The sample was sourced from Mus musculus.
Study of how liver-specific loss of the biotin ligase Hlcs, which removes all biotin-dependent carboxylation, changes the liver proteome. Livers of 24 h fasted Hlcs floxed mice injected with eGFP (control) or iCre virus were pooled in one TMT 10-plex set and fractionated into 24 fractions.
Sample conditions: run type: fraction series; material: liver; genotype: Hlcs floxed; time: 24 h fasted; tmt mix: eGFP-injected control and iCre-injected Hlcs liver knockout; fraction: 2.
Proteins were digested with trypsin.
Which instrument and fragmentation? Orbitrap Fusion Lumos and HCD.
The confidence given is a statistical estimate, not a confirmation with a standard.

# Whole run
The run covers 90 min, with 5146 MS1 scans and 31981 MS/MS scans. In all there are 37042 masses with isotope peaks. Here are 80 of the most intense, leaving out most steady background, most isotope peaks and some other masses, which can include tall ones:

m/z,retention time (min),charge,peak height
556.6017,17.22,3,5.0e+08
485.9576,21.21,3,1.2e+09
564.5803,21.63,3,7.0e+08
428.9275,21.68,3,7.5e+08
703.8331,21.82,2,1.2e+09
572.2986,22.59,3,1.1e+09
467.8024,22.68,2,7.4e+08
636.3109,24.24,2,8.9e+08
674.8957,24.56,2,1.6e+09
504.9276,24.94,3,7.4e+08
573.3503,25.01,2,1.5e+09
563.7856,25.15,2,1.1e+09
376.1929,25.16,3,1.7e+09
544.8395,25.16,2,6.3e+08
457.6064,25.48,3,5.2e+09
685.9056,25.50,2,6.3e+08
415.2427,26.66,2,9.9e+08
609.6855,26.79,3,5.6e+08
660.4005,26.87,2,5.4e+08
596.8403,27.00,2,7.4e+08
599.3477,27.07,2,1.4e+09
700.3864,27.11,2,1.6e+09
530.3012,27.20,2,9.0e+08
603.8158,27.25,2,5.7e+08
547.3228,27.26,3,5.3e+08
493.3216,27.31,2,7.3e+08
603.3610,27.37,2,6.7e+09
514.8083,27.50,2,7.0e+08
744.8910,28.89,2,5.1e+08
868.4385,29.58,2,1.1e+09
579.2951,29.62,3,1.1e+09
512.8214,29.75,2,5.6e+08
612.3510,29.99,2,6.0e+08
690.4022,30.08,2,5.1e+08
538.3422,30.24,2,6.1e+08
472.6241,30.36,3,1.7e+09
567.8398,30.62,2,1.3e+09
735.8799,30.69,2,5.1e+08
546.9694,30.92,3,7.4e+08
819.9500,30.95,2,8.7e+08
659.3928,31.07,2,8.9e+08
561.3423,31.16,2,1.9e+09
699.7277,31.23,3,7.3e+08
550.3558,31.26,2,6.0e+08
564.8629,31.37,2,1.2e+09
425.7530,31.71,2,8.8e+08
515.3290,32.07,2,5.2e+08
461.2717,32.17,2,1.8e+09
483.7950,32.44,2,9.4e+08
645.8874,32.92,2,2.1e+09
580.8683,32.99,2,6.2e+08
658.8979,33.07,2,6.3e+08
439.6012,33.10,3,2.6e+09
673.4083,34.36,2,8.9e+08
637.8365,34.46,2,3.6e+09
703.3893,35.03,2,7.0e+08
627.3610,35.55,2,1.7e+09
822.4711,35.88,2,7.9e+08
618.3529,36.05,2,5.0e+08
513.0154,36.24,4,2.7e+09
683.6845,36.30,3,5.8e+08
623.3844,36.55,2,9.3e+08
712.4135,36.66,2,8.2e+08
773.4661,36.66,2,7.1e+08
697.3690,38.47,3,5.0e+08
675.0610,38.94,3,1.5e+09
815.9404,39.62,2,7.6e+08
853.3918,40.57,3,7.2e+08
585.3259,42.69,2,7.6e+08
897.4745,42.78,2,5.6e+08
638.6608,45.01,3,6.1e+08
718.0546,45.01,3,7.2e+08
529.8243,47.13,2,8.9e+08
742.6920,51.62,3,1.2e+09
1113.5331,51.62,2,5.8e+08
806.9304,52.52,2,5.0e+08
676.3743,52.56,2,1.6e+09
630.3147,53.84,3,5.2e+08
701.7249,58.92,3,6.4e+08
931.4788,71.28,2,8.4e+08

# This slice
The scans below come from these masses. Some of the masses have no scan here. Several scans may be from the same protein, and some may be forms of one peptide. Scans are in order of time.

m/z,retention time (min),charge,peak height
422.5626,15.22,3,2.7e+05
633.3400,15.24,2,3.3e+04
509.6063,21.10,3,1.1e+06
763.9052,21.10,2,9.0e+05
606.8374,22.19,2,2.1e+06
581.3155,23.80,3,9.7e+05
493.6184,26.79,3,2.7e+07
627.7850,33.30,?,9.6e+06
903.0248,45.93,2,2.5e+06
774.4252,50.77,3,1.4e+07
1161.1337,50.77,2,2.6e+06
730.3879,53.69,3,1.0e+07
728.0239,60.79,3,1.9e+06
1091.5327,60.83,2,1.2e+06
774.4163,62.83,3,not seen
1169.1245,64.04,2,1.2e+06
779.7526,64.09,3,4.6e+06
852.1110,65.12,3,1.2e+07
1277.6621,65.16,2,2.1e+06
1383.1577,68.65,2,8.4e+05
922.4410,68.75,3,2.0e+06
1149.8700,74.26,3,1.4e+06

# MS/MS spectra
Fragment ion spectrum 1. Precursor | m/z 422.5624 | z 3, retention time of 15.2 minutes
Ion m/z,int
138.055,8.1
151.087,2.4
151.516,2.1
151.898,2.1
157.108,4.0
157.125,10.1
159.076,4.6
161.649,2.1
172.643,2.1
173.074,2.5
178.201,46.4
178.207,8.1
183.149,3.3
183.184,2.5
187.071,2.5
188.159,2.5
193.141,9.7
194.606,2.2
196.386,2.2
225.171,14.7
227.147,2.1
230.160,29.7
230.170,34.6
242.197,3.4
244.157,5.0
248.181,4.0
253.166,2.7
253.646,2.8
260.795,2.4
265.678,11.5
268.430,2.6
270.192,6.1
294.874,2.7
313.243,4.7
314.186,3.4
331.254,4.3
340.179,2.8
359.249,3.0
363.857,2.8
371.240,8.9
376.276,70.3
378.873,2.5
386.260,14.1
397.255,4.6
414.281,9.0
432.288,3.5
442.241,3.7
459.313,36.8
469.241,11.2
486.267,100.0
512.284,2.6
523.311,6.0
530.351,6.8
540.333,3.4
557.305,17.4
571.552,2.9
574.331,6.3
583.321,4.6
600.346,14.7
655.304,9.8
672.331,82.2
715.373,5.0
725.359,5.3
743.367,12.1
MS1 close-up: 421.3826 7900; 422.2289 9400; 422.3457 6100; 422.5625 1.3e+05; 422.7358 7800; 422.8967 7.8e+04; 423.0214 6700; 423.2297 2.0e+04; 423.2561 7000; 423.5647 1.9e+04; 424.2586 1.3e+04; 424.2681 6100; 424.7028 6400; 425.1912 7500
Ions assigned:
376.276: y(1)
523.311: y(2)
270.192: b(2)
371.240: b(3)
486.267: b(4)
557.305: b(5)
672.331: b(6)
743.367: b(7)
359.249: y(1)-NH3
459.313: y(2)-CH4SO
253.646: y(2)-NH3 2+
530.351: y(3)-CH4SO
253.166: b(2)-NH3
469.241: b(4)-NH3
655.304: b(6)-NH3
725.359: b(7)-H2O
242.197: a(2)
715.373: a(7)
159.076: int DA-CO
187.071: int DA
230.170: intact tag
Proposed peptide: RLTDADAM[Oxidation]K[TMT6plex] 99%

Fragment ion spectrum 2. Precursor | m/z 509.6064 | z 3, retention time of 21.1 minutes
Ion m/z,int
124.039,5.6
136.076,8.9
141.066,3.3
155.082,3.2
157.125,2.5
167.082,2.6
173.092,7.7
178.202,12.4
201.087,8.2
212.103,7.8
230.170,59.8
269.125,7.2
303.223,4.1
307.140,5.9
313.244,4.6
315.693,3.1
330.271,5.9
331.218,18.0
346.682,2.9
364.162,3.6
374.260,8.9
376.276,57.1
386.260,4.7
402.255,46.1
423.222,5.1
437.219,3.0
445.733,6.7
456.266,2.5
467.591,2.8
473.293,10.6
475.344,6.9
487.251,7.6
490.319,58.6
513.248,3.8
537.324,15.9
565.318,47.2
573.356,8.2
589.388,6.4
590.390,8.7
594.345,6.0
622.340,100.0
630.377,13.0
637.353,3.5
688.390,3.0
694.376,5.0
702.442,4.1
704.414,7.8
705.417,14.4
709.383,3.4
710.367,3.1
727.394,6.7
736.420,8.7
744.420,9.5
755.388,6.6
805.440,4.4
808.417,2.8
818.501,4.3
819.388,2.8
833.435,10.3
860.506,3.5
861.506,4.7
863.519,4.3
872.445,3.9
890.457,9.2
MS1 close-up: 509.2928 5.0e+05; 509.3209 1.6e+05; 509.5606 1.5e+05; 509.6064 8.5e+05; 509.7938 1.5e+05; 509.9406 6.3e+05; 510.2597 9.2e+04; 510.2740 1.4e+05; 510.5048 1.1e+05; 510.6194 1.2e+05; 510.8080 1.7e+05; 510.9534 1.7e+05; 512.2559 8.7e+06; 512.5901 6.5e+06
Ions assigned:
376.276: y(1)
490.319: y(2)
637.353: y(3)
694.376: y(4)
808.417: y(5)
331.218: b(1)
402.255: b(2)
565.318: b(3)
622.340: b(4)
833.435: b(6)
890.457: b(7)
473.293: y(2)-NH3
573.356: y(3)-CH4SO
630.377: y(4)-CH4SO
744.420: y(5)-CH4SO
872.445: b(7)-H2O
303.223: a(1)
374.260: a(2)
537.324: a(3)
594.345: a(4)
805.440: a(6)
155.082: int GP
212.103: int PN
269.125: int GPN
136.076: imm. Y
230.170: intact tag
Proposed peptide: [TMT6plex]-TAYGPNGM[Oxidation]NK[TMT6plex] 99%

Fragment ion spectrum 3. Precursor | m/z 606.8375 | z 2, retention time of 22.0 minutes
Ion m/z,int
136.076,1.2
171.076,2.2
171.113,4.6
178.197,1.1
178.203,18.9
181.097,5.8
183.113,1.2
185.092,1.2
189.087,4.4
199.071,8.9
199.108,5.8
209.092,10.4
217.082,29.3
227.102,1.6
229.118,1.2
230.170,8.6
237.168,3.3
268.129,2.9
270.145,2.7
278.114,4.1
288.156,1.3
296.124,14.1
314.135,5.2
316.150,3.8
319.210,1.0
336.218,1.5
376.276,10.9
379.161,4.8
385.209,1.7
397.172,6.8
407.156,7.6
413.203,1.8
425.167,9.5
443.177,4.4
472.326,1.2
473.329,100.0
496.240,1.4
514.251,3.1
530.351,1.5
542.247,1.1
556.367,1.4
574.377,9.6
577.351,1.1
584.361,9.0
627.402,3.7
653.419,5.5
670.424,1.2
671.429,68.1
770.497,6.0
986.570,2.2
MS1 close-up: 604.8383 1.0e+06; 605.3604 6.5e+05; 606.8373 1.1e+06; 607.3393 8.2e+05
Ions assigned:
376.276: y(1)
473.329: y(2)
574.377: y(3)
671.429: y(4)
336.218: y(4) 2+
770.497: y(5)
986.570: y(7)
227.102: b(2)
314.135: b(3)
443.177: b(4)
542.247: b(5)
556.367: y(3)-H2O
653.419: y(4)-H2O
209.092: b(2)-H2O
296.124: b(3)-H2O
425.167: b(4)-H2O
199.108: a(2)
514.251: a(5)
185.092: int PS
189.087: int SE-CO
199.071: int SE-H2O
217.082: int SE
229.118: int EV
316.150: int SEV
413.203: int PSEV
230.170: intact tag
Proposed peptide: EPSEVPTPK[TMT6plex] 99%

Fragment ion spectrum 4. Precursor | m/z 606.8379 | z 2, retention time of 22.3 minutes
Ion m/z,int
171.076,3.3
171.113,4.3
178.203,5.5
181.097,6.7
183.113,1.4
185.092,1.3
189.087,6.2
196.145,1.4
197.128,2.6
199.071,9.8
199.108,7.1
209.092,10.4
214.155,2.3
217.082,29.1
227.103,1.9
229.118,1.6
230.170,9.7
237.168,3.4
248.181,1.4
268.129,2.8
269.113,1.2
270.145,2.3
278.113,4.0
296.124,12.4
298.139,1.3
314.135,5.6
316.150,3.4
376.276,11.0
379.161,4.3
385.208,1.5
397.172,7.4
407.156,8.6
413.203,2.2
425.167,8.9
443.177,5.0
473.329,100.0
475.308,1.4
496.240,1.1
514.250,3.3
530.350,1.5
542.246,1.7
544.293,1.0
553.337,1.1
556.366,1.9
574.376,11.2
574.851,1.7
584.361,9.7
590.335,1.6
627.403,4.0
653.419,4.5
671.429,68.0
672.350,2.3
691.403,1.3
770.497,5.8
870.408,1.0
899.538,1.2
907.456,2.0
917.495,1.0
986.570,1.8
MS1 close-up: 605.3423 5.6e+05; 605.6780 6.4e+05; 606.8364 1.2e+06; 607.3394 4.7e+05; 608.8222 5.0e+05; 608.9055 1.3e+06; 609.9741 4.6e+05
The same precursor as scan 3 and at about the same time. Shared peaks include that scan's b(4), b(5), y(1), y(2), y(3), y(4), y(5) and y(7).
Ions assigned:
376.276: y(1)
473.329: y(2)
574.376: y(3)
671.429: y(4)
770.497: y(5)
899.538: y(6)
986.570: y(7)
227.103: b(2)
314.135: b(3)
443.177: b(4)
542.246: b(5)
556.366: y(3)-H2O
653.419: y(4)-H2O
209.092: b(2)-H2O
296.124: b(3)-H2O
425.167: b(4)-H2O
199.108: a(2)
514.250: a(5)
185.092: int PS
189.087: int SE-CO
197.128: int VP
199.071: int SE-H2O
217.082: int SE
229.118: int EV
298.139: int SEV-H2O
316.150: int SEV
413.203: int PSEV
230.170: intact tag
Proposed peptide: EPSEVPTPK[TMT6plex] 99%

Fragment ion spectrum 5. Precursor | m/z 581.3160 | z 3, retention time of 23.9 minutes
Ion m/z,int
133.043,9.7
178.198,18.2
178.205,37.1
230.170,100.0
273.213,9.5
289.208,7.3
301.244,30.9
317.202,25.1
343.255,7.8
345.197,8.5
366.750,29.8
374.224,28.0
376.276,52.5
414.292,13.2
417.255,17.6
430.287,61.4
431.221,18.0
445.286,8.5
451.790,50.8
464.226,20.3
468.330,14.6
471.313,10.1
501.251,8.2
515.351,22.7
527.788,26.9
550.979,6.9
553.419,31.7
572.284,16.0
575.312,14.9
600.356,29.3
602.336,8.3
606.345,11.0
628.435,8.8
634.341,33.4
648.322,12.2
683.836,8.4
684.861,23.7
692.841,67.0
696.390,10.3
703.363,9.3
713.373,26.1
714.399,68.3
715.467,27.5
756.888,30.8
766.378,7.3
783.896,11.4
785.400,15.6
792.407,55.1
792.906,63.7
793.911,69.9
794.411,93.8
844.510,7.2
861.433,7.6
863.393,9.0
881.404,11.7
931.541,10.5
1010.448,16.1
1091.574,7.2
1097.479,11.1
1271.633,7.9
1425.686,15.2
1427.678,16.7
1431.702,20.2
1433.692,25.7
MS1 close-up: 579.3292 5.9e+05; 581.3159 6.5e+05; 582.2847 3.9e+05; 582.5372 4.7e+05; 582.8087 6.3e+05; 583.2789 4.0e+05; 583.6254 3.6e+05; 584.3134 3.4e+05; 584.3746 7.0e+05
Ions assigned:
376.276: y(1)
366.750: y(4) 2+
684.861: y(9) 2+
713.373: y(10) 2+
317.202: b(1)
374.224: b(2)
634.341: b(4)
881.404: b(6)
1010.448: b(7)
1097.479: b(8)
683.836: b(10) 2+
515.351: y(2)-NH3
628.435: y(3)-NH3
715.467: y(4)-NH3
844.510: y(5)-NH3
931.541: y(6)-NH3
1091.574: y(7)-NH3
863.393: b(6)-H2O
289.208: a(1)
606.345: a(4)
575.312: parent-H2O 3+
133.043: imm. C(cam)
230.170: intact tag
Proposed peptide: [TMT6plex]-SGPYC[Carbamidomethyl]SESIRK[TMT6plex] 99%

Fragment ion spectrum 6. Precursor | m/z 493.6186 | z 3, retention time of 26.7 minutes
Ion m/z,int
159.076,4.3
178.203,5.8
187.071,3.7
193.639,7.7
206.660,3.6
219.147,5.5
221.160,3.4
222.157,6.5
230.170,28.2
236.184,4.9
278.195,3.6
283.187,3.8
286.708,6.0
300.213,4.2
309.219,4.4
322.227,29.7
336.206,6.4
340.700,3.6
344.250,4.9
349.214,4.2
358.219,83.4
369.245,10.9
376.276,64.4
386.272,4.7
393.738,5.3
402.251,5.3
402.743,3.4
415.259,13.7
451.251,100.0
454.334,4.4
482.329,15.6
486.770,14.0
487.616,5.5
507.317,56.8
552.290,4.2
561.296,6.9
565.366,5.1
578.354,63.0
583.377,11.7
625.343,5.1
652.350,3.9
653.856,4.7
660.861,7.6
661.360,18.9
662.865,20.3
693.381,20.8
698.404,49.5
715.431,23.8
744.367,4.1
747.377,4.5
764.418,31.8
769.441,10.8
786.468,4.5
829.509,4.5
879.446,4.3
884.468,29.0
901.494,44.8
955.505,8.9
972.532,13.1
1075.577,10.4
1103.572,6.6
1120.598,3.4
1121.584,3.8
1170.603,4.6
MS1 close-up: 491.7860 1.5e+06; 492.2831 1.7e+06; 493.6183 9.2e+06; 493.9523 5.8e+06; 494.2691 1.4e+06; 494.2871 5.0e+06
Ions assigned:
376.276: y(1)
507.317: y(2)
578.354: y(3)
693.381: y(4)
764.418: y(5)
879.446: y(6)
386.272: b(1)
193.639: b(1) 2+
715.431: b(4)
358.219: b(4) 2+
786.468: b(5)
393.738: b(5) 2+
901.494: b(6)
451.251: b(6) 2+
972.532: b(7)
486.770: b(7) 2+
1103.572: b(8)
552.290: b(8) 2+
482.329: b(2)-NH3
583.377: b(3)-NH3
698.404: b(4)-NH3
349.214: b(4)-H2O 2+
769.441: b(5)-NH3
884.468: b(6)-NH3
955.505: b(7)-NH3
1075.577: a(8)
487.616: parent-H2O 3+
159.076: int DA-CO
187.071: int DA
230.170: intact tag
Proposed peptide: [TMT6plex]-RLTDADAMK[TMT6plex] 99%

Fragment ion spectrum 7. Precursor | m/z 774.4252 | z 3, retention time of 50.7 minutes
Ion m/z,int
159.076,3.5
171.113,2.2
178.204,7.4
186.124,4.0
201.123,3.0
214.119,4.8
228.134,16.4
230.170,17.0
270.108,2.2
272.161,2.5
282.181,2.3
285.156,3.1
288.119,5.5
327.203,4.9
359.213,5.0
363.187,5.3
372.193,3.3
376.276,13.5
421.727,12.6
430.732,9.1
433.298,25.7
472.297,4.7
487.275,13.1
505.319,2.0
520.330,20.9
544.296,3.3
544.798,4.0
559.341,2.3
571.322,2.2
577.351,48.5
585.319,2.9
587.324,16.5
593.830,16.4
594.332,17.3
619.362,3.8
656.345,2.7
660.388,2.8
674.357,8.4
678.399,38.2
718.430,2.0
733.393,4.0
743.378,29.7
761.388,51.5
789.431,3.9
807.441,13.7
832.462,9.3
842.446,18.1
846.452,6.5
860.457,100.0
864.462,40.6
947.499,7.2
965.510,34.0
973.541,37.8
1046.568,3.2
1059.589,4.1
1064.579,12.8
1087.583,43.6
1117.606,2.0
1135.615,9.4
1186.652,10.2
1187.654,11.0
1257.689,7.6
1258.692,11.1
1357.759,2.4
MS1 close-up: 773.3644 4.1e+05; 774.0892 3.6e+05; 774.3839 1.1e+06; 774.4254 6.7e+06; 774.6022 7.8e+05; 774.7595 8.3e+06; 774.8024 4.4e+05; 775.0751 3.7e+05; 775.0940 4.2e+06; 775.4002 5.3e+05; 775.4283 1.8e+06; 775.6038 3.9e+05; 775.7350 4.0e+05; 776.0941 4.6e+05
Ions assigned:
376.276: y(1)
433.298: y(2)
520.330: y(3)
577.351: y(4)
678.399: y(5)
807.441: y(6)
864.462: y(7)
965.510: y(8)
1064.579: y(9)
1135.615: y(10)
359.213: b(1)
472.297: b(2)
587.324: b(3)
674.357: b(4)
761.388: b(5)
860.457: b(6)
973.541: b(7)
1087.583: b(8)
1186.652: b(9)
1257.689: b(10)
559.341: y(4)-H2O
660.388: y(5)-H2O
789.431: y(6)-H2O
846.452: y(7)-H2O
947.499: y(8)-H2O
1046.568: y(9)-H2O
1117.606: y(10)-H2O
656.345: b(4)-H2O
743.378: b(5)-H2O
842.446: b(6)-H2O
733.393: a(5)
832.462: a(6)
1059.589: a(8)
159.076: int TG
171.113: int VA
186.124: int NV-CO
201.123: int VT
214.119: int NV
228.134: int LN
270.108: int TGE-H2O
272.161: int AVT
285.156: int NVA
288.119: int TGE
327.203: int VLN
230.170: intact tag
1187.654: b(9) isotope
1258.692: b(10) isotope
Proposed peptide: [TMT6plex]-EIDSSVLNVAVTGETGSGK[TMT6plex] 99%

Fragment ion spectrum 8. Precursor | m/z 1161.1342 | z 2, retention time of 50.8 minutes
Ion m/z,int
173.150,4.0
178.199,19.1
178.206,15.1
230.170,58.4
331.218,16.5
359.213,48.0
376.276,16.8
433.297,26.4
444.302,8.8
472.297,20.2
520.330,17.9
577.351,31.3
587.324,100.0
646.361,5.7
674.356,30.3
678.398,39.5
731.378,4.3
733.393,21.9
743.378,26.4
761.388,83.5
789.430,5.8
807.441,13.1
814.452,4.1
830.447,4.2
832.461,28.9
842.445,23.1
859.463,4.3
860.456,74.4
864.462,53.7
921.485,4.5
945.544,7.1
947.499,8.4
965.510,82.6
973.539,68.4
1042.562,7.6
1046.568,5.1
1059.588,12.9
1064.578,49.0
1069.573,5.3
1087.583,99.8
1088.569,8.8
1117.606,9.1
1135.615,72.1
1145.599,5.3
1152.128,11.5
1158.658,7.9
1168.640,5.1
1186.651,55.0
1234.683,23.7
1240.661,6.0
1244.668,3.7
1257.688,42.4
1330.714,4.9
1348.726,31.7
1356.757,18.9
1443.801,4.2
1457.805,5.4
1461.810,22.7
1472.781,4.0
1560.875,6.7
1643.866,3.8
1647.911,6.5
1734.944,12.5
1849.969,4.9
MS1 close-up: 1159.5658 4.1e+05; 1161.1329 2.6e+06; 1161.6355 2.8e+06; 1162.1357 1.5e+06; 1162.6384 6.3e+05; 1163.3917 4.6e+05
The same neutral mass as scan 7, in a different charge state and at about the same time. Recurring here: scan 7's y(3), y(4), y(5), y(6), y(7), y(8), y(9) and y(10).
Ions assigned:
376.276: y(1)
433.297: y(2)
520.330: y(3)
577.351: y(4)
678.398: y(5)
807.441: y(6)
864.462: y(7)
965.510: y(8)
1064.578: y(9)
1135.615: y(10)
1234.683: y(11)
1348.726: y(12)
1461.810: y(13)
1560.875: y(14)
1647.911: y(15)
1734.944: y(16)
1849.969: y(17)
359.213: b(1)
472.297: b(2)
587.324: b(3)
674.356: b(4)
761.388: b(5)
860.456: b(6)
973.539: b(7)
1087.583: b(8)
1186.651: b(9)
1257.688: b(10)
1356.757: b(11)
1457.805: b(12)
1643.866: b(14)
789.430: y(6)-H2O
947.499: y(8)-H2O
1046.568: y(9)-H2O
1117.606: y(10)-H2O
1330.714: y(12)-H2O
1443.801: y(13)-H2O
859.463: y(16)-NH3 2+
743.378: b(5)-H2O
842.445: b(6)-H2O
1069.573: b(8)-H2O
1168.640: b(9)-H2O
1240.661: b(10)-NH3
331.218: a(1)
444.302: a(2)
646.361: a(4)
733.393: a(5)
832.461: a(6)
945.544: a(7)
1059.588: a(8)
1158.658: a(9)
1152.128: parent-H2O 2+
230.170: intact tag
Proposed peptide: [TMT6plex]-EIDSSVLNVAVTGETGSGK[TMT6plex] 99%

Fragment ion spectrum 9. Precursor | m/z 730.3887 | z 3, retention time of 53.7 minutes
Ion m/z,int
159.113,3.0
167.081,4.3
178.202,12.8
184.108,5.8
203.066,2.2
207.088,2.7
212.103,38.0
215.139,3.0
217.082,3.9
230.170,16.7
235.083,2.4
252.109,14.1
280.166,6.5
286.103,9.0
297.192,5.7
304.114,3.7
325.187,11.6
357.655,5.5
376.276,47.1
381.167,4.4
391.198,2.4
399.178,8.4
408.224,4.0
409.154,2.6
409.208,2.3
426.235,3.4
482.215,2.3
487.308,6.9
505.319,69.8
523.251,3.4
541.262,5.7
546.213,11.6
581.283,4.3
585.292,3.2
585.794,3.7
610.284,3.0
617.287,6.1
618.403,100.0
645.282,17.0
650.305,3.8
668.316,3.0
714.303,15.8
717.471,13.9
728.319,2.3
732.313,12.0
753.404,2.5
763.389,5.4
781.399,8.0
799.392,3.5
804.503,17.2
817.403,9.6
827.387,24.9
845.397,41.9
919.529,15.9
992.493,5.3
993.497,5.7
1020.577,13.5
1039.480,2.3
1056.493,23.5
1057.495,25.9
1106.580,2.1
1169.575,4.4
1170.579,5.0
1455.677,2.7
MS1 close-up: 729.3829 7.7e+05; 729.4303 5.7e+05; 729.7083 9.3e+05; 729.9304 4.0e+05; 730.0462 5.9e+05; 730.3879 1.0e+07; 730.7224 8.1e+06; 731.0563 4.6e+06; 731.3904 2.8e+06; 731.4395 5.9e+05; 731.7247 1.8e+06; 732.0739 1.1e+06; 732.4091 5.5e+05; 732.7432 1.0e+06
Ions assigned:
376.276: y(1)
505.319: y(2)
618.403: y(3)
717.471: y(4)
804.503: y(5)
919.529: y(6)
1020.577: y(7)
252.109: b(2)
399.178: b(3)
546.213: b(4)
645.282: b(5)
732.313: b(6)
845.397: b(7)
1056.493: b(9)
1169.575: b(10)
585.292: b(10) 2+
487.308: y(2)-H2O
235.083: b(2)-NH3
381.167: b(3)-H2O
482.215: b(4)-CH4SO
581.283: b(5)-CH4SO
668.316: b(6)-CH4SO
714.303: b(6)-H2O
357.655: b(6)-H2O 2+
781.399: b(7)-CH4SO
827.387: b(7)-H2O
992.493: b(9)-CH4SO
617.287: a(5)
817.403: a(7)
184.108: int PN-CO
203.066: int DS
212.103: int PN
215.139: int IT
217.082: int TD
286.103: int TDS-H2O
304.114: int TDS
325.187: int LPN
409.154: int NFM[Oxidation]
426.235: int PNIT
541.262: int PNITD
230.170: intact tag
585.794: b(10) 2+ isotope
993.497: b(9)-CH4SO isotope
1057.495: b(9) isotope
1170.579: b(10) isotope
Proposed peptide: HNFM[Oxidation]VSLPNITDSVIEK[TMT6plex] 99%

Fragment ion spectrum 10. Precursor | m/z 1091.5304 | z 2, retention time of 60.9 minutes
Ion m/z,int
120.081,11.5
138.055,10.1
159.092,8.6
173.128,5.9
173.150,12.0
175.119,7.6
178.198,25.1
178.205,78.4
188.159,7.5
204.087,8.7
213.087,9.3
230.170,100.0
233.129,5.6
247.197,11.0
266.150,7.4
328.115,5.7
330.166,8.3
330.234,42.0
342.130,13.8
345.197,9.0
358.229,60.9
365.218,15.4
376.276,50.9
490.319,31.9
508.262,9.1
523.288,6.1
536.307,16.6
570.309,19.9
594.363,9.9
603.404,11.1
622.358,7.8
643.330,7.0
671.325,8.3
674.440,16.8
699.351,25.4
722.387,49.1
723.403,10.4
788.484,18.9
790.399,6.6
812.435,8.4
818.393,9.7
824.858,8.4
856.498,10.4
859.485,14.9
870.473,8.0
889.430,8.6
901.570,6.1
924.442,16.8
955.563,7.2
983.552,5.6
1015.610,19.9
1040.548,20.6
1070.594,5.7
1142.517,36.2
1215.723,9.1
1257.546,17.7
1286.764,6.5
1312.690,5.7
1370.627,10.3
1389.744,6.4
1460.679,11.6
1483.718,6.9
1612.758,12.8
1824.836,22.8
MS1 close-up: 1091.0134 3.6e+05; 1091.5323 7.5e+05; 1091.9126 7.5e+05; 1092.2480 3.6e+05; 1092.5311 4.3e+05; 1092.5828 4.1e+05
Ions assigned:
376.276: y(1)
536.307: y(2)
722.387: y(3)
924.442: y(5)
1142.517: y(7)
1257.546: y(8)
1370.627: y(9)
1483.718: y(10)
1612.758: y(11)
1824.836: y(13)
358.229: b(1)
570.309: b(3)
699.351: b(4)
812.435: b(5)
1040.548: b(7)
1460.679: b(11)
330.234: a(1)
213.087: int PD
342.130: int PDE
159.092: imm. W
230.170: intact tag
Proposed peptide: [TMT6plex]-QPDELLDSMSDWC[Carbamidomethyl]K[TMT6plex] 99%

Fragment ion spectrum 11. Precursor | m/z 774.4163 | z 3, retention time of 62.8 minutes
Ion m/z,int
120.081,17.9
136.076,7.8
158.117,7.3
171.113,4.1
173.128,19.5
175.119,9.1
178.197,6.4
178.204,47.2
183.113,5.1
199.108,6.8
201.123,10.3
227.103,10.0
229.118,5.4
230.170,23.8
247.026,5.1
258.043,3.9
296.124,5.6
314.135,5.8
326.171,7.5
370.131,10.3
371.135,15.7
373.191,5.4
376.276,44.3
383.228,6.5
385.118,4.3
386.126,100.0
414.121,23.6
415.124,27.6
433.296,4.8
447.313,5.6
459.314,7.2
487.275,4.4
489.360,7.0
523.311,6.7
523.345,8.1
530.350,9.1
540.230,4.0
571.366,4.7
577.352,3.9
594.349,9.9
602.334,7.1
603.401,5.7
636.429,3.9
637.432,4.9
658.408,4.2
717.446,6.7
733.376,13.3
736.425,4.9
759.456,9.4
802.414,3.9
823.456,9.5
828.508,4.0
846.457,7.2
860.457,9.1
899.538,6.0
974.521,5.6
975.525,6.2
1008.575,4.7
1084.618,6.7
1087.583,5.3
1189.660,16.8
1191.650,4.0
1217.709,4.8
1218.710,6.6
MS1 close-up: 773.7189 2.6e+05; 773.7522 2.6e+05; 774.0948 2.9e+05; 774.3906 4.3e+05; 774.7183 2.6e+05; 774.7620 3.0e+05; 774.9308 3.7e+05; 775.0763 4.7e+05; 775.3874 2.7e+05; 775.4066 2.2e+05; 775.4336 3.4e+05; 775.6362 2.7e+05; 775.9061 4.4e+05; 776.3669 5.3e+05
Ions assigned:
376.276: y(1)
433.296: y(2)
577.352: y(4)
860.457: b(6)
1087.583: b(8)
846.457: y(7)-H2O
230.170: intact tag
Proposed peptide: [TMT6plex]-EIDSSVLNVAVTGETGSGK[TMT6plex] 35%

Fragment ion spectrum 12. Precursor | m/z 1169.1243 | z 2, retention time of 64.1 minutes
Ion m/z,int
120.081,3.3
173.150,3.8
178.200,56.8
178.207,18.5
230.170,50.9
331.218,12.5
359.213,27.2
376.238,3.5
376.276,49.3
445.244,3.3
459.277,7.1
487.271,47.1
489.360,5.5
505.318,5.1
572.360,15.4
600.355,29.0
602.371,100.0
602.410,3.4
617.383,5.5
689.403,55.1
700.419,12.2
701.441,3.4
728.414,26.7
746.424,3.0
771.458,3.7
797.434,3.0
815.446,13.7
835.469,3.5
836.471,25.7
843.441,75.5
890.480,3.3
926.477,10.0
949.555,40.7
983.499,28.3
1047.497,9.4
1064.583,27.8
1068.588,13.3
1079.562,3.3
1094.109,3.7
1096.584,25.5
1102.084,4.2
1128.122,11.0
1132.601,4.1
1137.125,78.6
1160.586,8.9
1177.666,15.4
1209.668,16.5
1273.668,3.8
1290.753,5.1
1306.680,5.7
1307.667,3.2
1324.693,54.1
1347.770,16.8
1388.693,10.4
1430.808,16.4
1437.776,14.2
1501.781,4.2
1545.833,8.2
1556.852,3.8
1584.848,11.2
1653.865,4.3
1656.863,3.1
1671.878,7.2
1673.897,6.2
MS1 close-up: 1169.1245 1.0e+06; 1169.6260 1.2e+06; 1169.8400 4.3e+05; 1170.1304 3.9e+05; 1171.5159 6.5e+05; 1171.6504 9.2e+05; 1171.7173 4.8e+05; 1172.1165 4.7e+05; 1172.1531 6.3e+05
Ions assigned:
376.276: y(1)
505.318: y(2)
602.371: y(3)
689.403: y(4)
836.471: y(5)
949.555: y(6)
1064.583: y(7)
1177.666: y(8)
1290.753: y(9)
1347.770: y(10)
359.213: b(1)
487.271: b(2)
600.355: b(3)
728.414: b(4)
843.441: b(5)
1047.497: b(7)
1160.586: b(8)
1273.668: b(9)
1388.693: b(10)
1501.781: b(11)
1430.808: y(11)-CH4SO
1545.833: y(12)-CH4SO
1673.897: y(13)-CH4SO
926.477: b(6)-CH4SO
983.499: b(7)-CH4SO
1096.584: b(8)-CH4SO
1209.668: b(9)-CH4SO
1324.693: b(10)-CH4SO
1437.776: b(11)-CH4SO
1584.848: b(12)-CH4SO
1671.878: b(13)-CH4SO
331.218: a(1)
459.277: a(2)
572.360: a(3)
700.419: a(4)
815.446: a(5)
1137.125: parent-CH4SO 2+
445.244: int LFSP
120.081: imm. F
230.170: intact tag
Proposed peptide: [TMT6plex]-EQLQDM[Oxidation]GLIDLFSPEK[TMT6plex] 99%

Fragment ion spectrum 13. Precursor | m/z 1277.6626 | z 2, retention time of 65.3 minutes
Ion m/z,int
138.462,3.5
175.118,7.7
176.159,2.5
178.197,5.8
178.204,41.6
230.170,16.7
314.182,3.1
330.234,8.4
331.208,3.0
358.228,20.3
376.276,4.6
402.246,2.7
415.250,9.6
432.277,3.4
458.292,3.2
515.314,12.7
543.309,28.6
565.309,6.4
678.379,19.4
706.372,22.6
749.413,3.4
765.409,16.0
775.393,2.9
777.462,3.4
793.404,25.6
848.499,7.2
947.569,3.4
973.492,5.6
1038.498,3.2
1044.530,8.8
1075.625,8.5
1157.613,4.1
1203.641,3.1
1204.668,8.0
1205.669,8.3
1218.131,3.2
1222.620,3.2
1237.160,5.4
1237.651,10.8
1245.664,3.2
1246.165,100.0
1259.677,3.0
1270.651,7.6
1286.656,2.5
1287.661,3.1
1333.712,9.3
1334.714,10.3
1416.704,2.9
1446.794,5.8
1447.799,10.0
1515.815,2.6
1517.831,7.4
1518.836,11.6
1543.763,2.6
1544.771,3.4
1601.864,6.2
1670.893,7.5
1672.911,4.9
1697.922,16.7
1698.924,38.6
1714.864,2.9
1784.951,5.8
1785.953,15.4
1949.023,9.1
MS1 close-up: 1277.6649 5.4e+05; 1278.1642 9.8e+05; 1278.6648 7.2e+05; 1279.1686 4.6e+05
Ions assigned:
175.118: y(1)
331.208: y(3)
402.246: y(4)
565.309: y(5)
777.462: y(7)
848.499: y(8)
947.569: y(9)
1075.625: y(10)
1204.668: y(11)
1333.712: y(12)
1446.794: y(13)
1517.831: y(14)
358.228: b(1)
415.250: b(2)
543.309: b(3)
706.372: b(4)
793.404: b(5)
314.182: y(3)-NH3
1697.922: y(16)-CH4SO
1784.951: y(17)-CH4SO
775.393: b(5)-H2O
973.492: b(7)-CH4SO
1044.530: b(8)-CH4SO
1157.613: b(9)-CH4SO
1286.656: b(10)-CH4SO
1543.763: b(12)-CH4SO
330.234: a(1)
515.314: a(3)
678.379: a(4)
765.409: a(5)
1245.664: parent-CH4SO 2+
230.170: intact tag
1205.669: y(11) isotope
1287.661: b(10)-CH4SO isotope
1334.714: y(12) isotope
1447.799: y(13) isotope
1518.836: y(14) isotope
1544.771: b(12)-CH4SO isotope
Proposed peptide: [TMT6plex]-QGQYSPM[Oxidation]AIEEQVAVIYAGVR 99%

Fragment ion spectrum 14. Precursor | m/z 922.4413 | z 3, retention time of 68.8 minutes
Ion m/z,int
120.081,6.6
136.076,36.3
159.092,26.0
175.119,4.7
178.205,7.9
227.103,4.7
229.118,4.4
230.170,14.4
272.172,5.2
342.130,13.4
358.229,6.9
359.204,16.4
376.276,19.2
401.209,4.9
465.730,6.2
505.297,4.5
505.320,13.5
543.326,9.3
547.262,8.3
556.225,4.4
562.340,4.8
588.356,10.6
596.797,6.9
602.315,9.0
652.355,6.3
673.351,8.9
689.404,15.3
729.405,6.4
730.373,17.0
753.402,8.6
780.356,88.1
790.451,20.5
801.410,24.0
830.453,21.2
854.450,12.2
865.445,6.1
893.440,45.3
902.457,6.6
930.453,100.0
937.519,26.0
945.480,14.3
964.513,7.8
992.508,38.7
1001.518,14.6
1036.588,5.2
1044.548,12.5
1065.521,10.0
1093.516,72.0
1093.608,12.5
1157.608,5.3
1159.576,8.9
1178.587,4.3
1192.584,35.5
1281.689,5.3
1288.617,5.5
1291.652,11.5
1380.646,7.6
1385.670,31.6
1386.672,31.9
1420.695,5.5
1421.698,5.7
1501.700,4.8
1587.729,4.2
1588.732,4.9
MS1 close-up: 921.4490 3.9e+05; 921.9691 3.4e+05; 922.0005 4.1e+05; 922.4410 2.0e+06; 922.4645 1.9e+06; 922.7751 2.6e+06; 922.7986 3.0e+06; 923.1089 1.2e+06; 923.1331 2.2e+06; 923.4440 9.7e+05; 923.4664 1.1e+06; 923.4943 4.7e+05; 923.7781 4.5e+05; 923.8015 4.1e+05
Ions assigned:
175.119: y(1)
272.172: y(2)
359.204: y(3)
543.326: y(5)
729.405: y(6)
830.453: y(7)
945.480: y(8)
1044.548: y(9)
1159.576: y(10)
1288.617: y(11)
1385.670: y(12)
1587.729: y(14)
358.229: b(2)
505.297: b(3)
780.356: b(5)
893.440: b(6)
992.508: b(7)
1178.587: b(8)
1380.646: b(10)
1588.732: b(12)-H2O
865.445: a(6)
964.513: a(7)
342.130: int DPE
556.225: int PEDVD
120.081: imm. F
159.092: imm. W
230.170: intact tag
1386.672: y(12) isotope
Proposed peptide: [TMT6plex]-GAFC[Carbamidomethyl]DLVWSDPEDVDTWAISPR 99%
Further peaks fit a co-eluting peptide: [TMT6plex]-WGEAGAEYVVESTGVFTTM[Oxidation]EK[TMT6plex]/3 at m/z 922.46, with y(1) 376.276, y(2) 505.320, b(3) 602.315, y(3) 652.355, b(4) 673.351, b(5) 730.373, y(4) 753.402, b(6) 801.410, y(5) 854.450, b(7) 930.453, y(6) 1001.518, b(8) 1093.516, y(8) 1157.608, b(9) 1192.584, b(10) 1291.652, b(11) 1420.695

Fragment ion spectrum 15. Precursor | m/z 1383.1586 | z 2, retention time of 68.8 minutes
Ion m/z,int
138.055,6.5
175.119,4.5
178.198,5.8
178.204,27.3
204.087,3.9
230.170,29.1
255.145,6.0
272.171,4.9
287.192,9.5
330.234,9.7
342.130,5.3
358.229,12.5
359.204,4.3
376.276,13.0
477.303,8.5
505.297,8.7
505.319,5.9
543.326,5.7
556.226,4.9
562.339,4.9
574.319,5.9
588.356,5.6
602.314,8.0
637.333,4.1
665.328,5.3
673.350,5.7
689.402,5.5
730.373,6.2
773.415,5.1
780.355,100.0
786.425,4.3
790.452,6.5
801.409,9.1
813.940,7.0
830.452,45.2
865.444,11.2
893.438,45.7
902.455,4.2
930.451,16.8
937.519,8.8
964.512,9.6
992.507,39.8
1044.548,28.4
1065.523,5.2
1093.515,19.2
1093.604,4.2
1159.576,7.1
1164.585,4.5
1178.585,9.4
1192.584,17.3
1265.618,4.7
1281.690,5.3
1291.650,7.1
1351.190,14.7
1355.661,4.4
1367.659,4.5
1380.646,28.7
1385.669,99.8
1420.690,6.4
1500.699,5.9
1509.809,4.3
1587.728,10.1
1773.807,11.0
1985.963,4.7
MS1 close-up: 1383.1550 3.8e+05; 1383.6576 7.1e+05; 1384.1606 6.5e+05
The same neutral mass as scan 14, in a different charge state and at about the same time. Shared peaks include scan 14's y(2), y(3), y(5), y(7), y(9), y(10), y(12) and y(14).
Ions assigned:
175.119: y(1)
272.171: y(2)
359.204: y(3)
543.326: y(5)
830.452: y(7)
1044.548: y(9)
1159.576: y(10)
1385.669: y(12)
1500.699: y(13)
1587.728: y(14)
1773.807: y(15)
1985.963: y(17)
287.192: b(1)
358.229: b(2)
505.297: b(3)
665.328: b(4)
780.355: b(5)
893.438: b(6)
992.507: b(7)
1178.585: b(8)
1265.618: b(9)
1380.646: b(10)
255.145: y(2)-NH3
1367.659: y(12)-H2O
330.234: a(2)
477.303: a(3)
637.333: a(4)
865.444: a(6)
964.512: a(7)
342.130: int DPE
556.226: int PEDVD
230.170: intact tag
Proposed peptide: [TMT6plex]-GAFC[Carbamidomethyl]DLVWSDPEDVDTWAISPR 99%

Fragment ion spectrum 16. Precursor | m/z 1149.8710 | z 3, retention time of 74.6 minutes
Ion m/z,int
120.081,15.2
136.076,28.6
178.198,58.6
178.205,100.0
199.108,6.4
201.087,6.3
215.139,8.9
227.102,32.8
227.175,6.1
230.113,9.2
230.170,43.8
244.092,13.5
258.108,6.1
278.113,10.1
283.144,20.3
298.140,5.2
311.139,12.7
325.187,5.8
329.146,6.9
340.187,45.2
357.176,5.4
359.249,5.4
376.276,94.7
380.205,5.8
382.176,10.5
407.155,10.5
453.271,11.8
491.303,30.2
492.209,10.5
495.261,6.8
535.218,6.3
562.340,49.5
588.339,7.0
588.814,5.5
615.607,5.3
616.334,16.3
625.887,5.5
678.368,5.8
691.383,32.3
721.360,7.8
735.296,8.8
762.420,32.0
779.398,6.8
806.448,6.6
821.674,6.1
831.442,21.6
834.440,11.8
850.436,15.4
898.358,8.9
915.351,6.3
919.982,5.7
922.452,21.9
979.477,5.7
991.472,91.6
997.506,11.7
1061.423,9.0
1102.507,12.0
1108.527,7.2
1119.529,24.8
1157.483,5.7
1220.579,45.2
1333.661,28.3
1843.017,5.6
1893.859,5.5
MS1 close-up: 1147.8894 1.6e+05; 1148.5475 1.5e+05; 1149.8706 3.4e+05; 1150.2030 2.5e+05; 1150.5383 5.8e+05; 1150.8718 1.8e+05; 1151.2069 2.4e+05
Ions assigned: nothing assigned
Proposed peptide: not identified

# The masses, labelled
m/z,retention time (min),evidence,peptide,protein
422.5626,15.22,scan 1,RLTDADAM[Oxidation]K[TMT6plex],Atp5f1a
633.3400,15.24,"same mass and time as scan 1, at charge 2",RLTDADAM[Oxidation]K[TMT6plex],Atp5f1a
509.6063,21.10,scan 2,[TMT6plex]-TAYGPNGM[Oxidation]NK[TMT6plex],Cct8
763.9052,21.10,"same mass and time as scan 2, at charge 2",[TMT6plex]-TAYGPNGM[Oxidation]NK[TMT6plex],Cct8
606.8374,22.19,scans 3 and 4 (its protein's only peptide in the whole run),EPSEVPTPK[TMT6plex],Hmga1 (rests on one peptide)
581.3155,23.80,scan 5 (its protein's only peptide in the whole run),[TMT6plex]-SGPYC[Carbamidomethyl]SESIRK[TMT6plex],Prcp (rests on one peptide)
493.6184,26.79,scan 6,[TMT6plex]-RLTDADAMK[TMT6plex],Atp5f1a
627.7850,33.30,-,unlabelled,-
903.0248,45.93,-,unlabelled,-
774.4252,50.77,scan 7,[TMT6plex]-EIDSSVLNVAVTGETGSGK[TMT6plex],Iigp1
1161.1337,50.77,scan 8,[TMT6plex]-EIDSSVLNVAVTGETGSGK[TMT6plex],Iigp1
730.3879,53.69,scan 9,HNFM[Oxidation]VSLPNITDSVIEK[TMT6plex],Iigp1
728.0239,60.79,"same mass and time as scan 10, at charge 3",[TMT6plex]-QPDELLDSMSDWC[Carbamidomethyl]K[TMT6plex],Rexo2
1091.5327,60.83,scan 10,[TMT6plex]-QPDELLDSMSDWC[Carbamidomethyl]K[TMT6plex],Rexo2
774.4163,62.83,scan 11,[TMT6plex]-EIDSSVLNVAVTGETGSGK[TMT6plex] (only a guess),"Iigp1, if the peptide is right"
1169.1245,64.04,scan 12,[TMT6plex]-EQLQDM[Oxidation]GLIDLFSPEK[TMT6plex],Serpinc1
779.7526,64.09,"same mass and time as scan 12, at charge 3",[TMT6plex]-EQLQDM[Oxidation]GLIDLFSPEK[TMT6plex],Serpinc1
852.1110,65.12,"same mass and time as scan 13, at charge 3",[TMT6plex]-QGQYSPM[Oxidation]AIEEQVAVIYAGVR,Atp5f1a
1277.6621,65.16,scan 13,[TMT6plex]-QGQYSPM[Oxidation]AIEEQVAVIYAGVR,Atp5f1a
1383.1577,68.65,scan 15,[TMT6plex]-GAFC[Carbamidomethyl]DLVWSDPEDVDTWAISPR,Ppp6c
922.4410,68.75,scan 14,[TMT6plex]-GAFC[Carbamidomethyl]DLVWSDPEDVDTWAISPR,Ppp6c
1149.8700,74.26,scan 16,unlabelled,-

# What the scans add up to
- Scans 1, 6 and 13: 2 peptides of ATP synthase F(1) complex subunit alpha, mitochondrial (Atp5f1a, Q03265). These scans cover residues 262-270 and 473-493 of its 553 residues.
- Scans 7, 8 and 9: 2 peptides of Interferon-inducible GTPase 1 (Iigp1, Q9QZ85). These scans cover residues 64-82 and 257-273 of its 413 residues. Scan 11 may belong here too.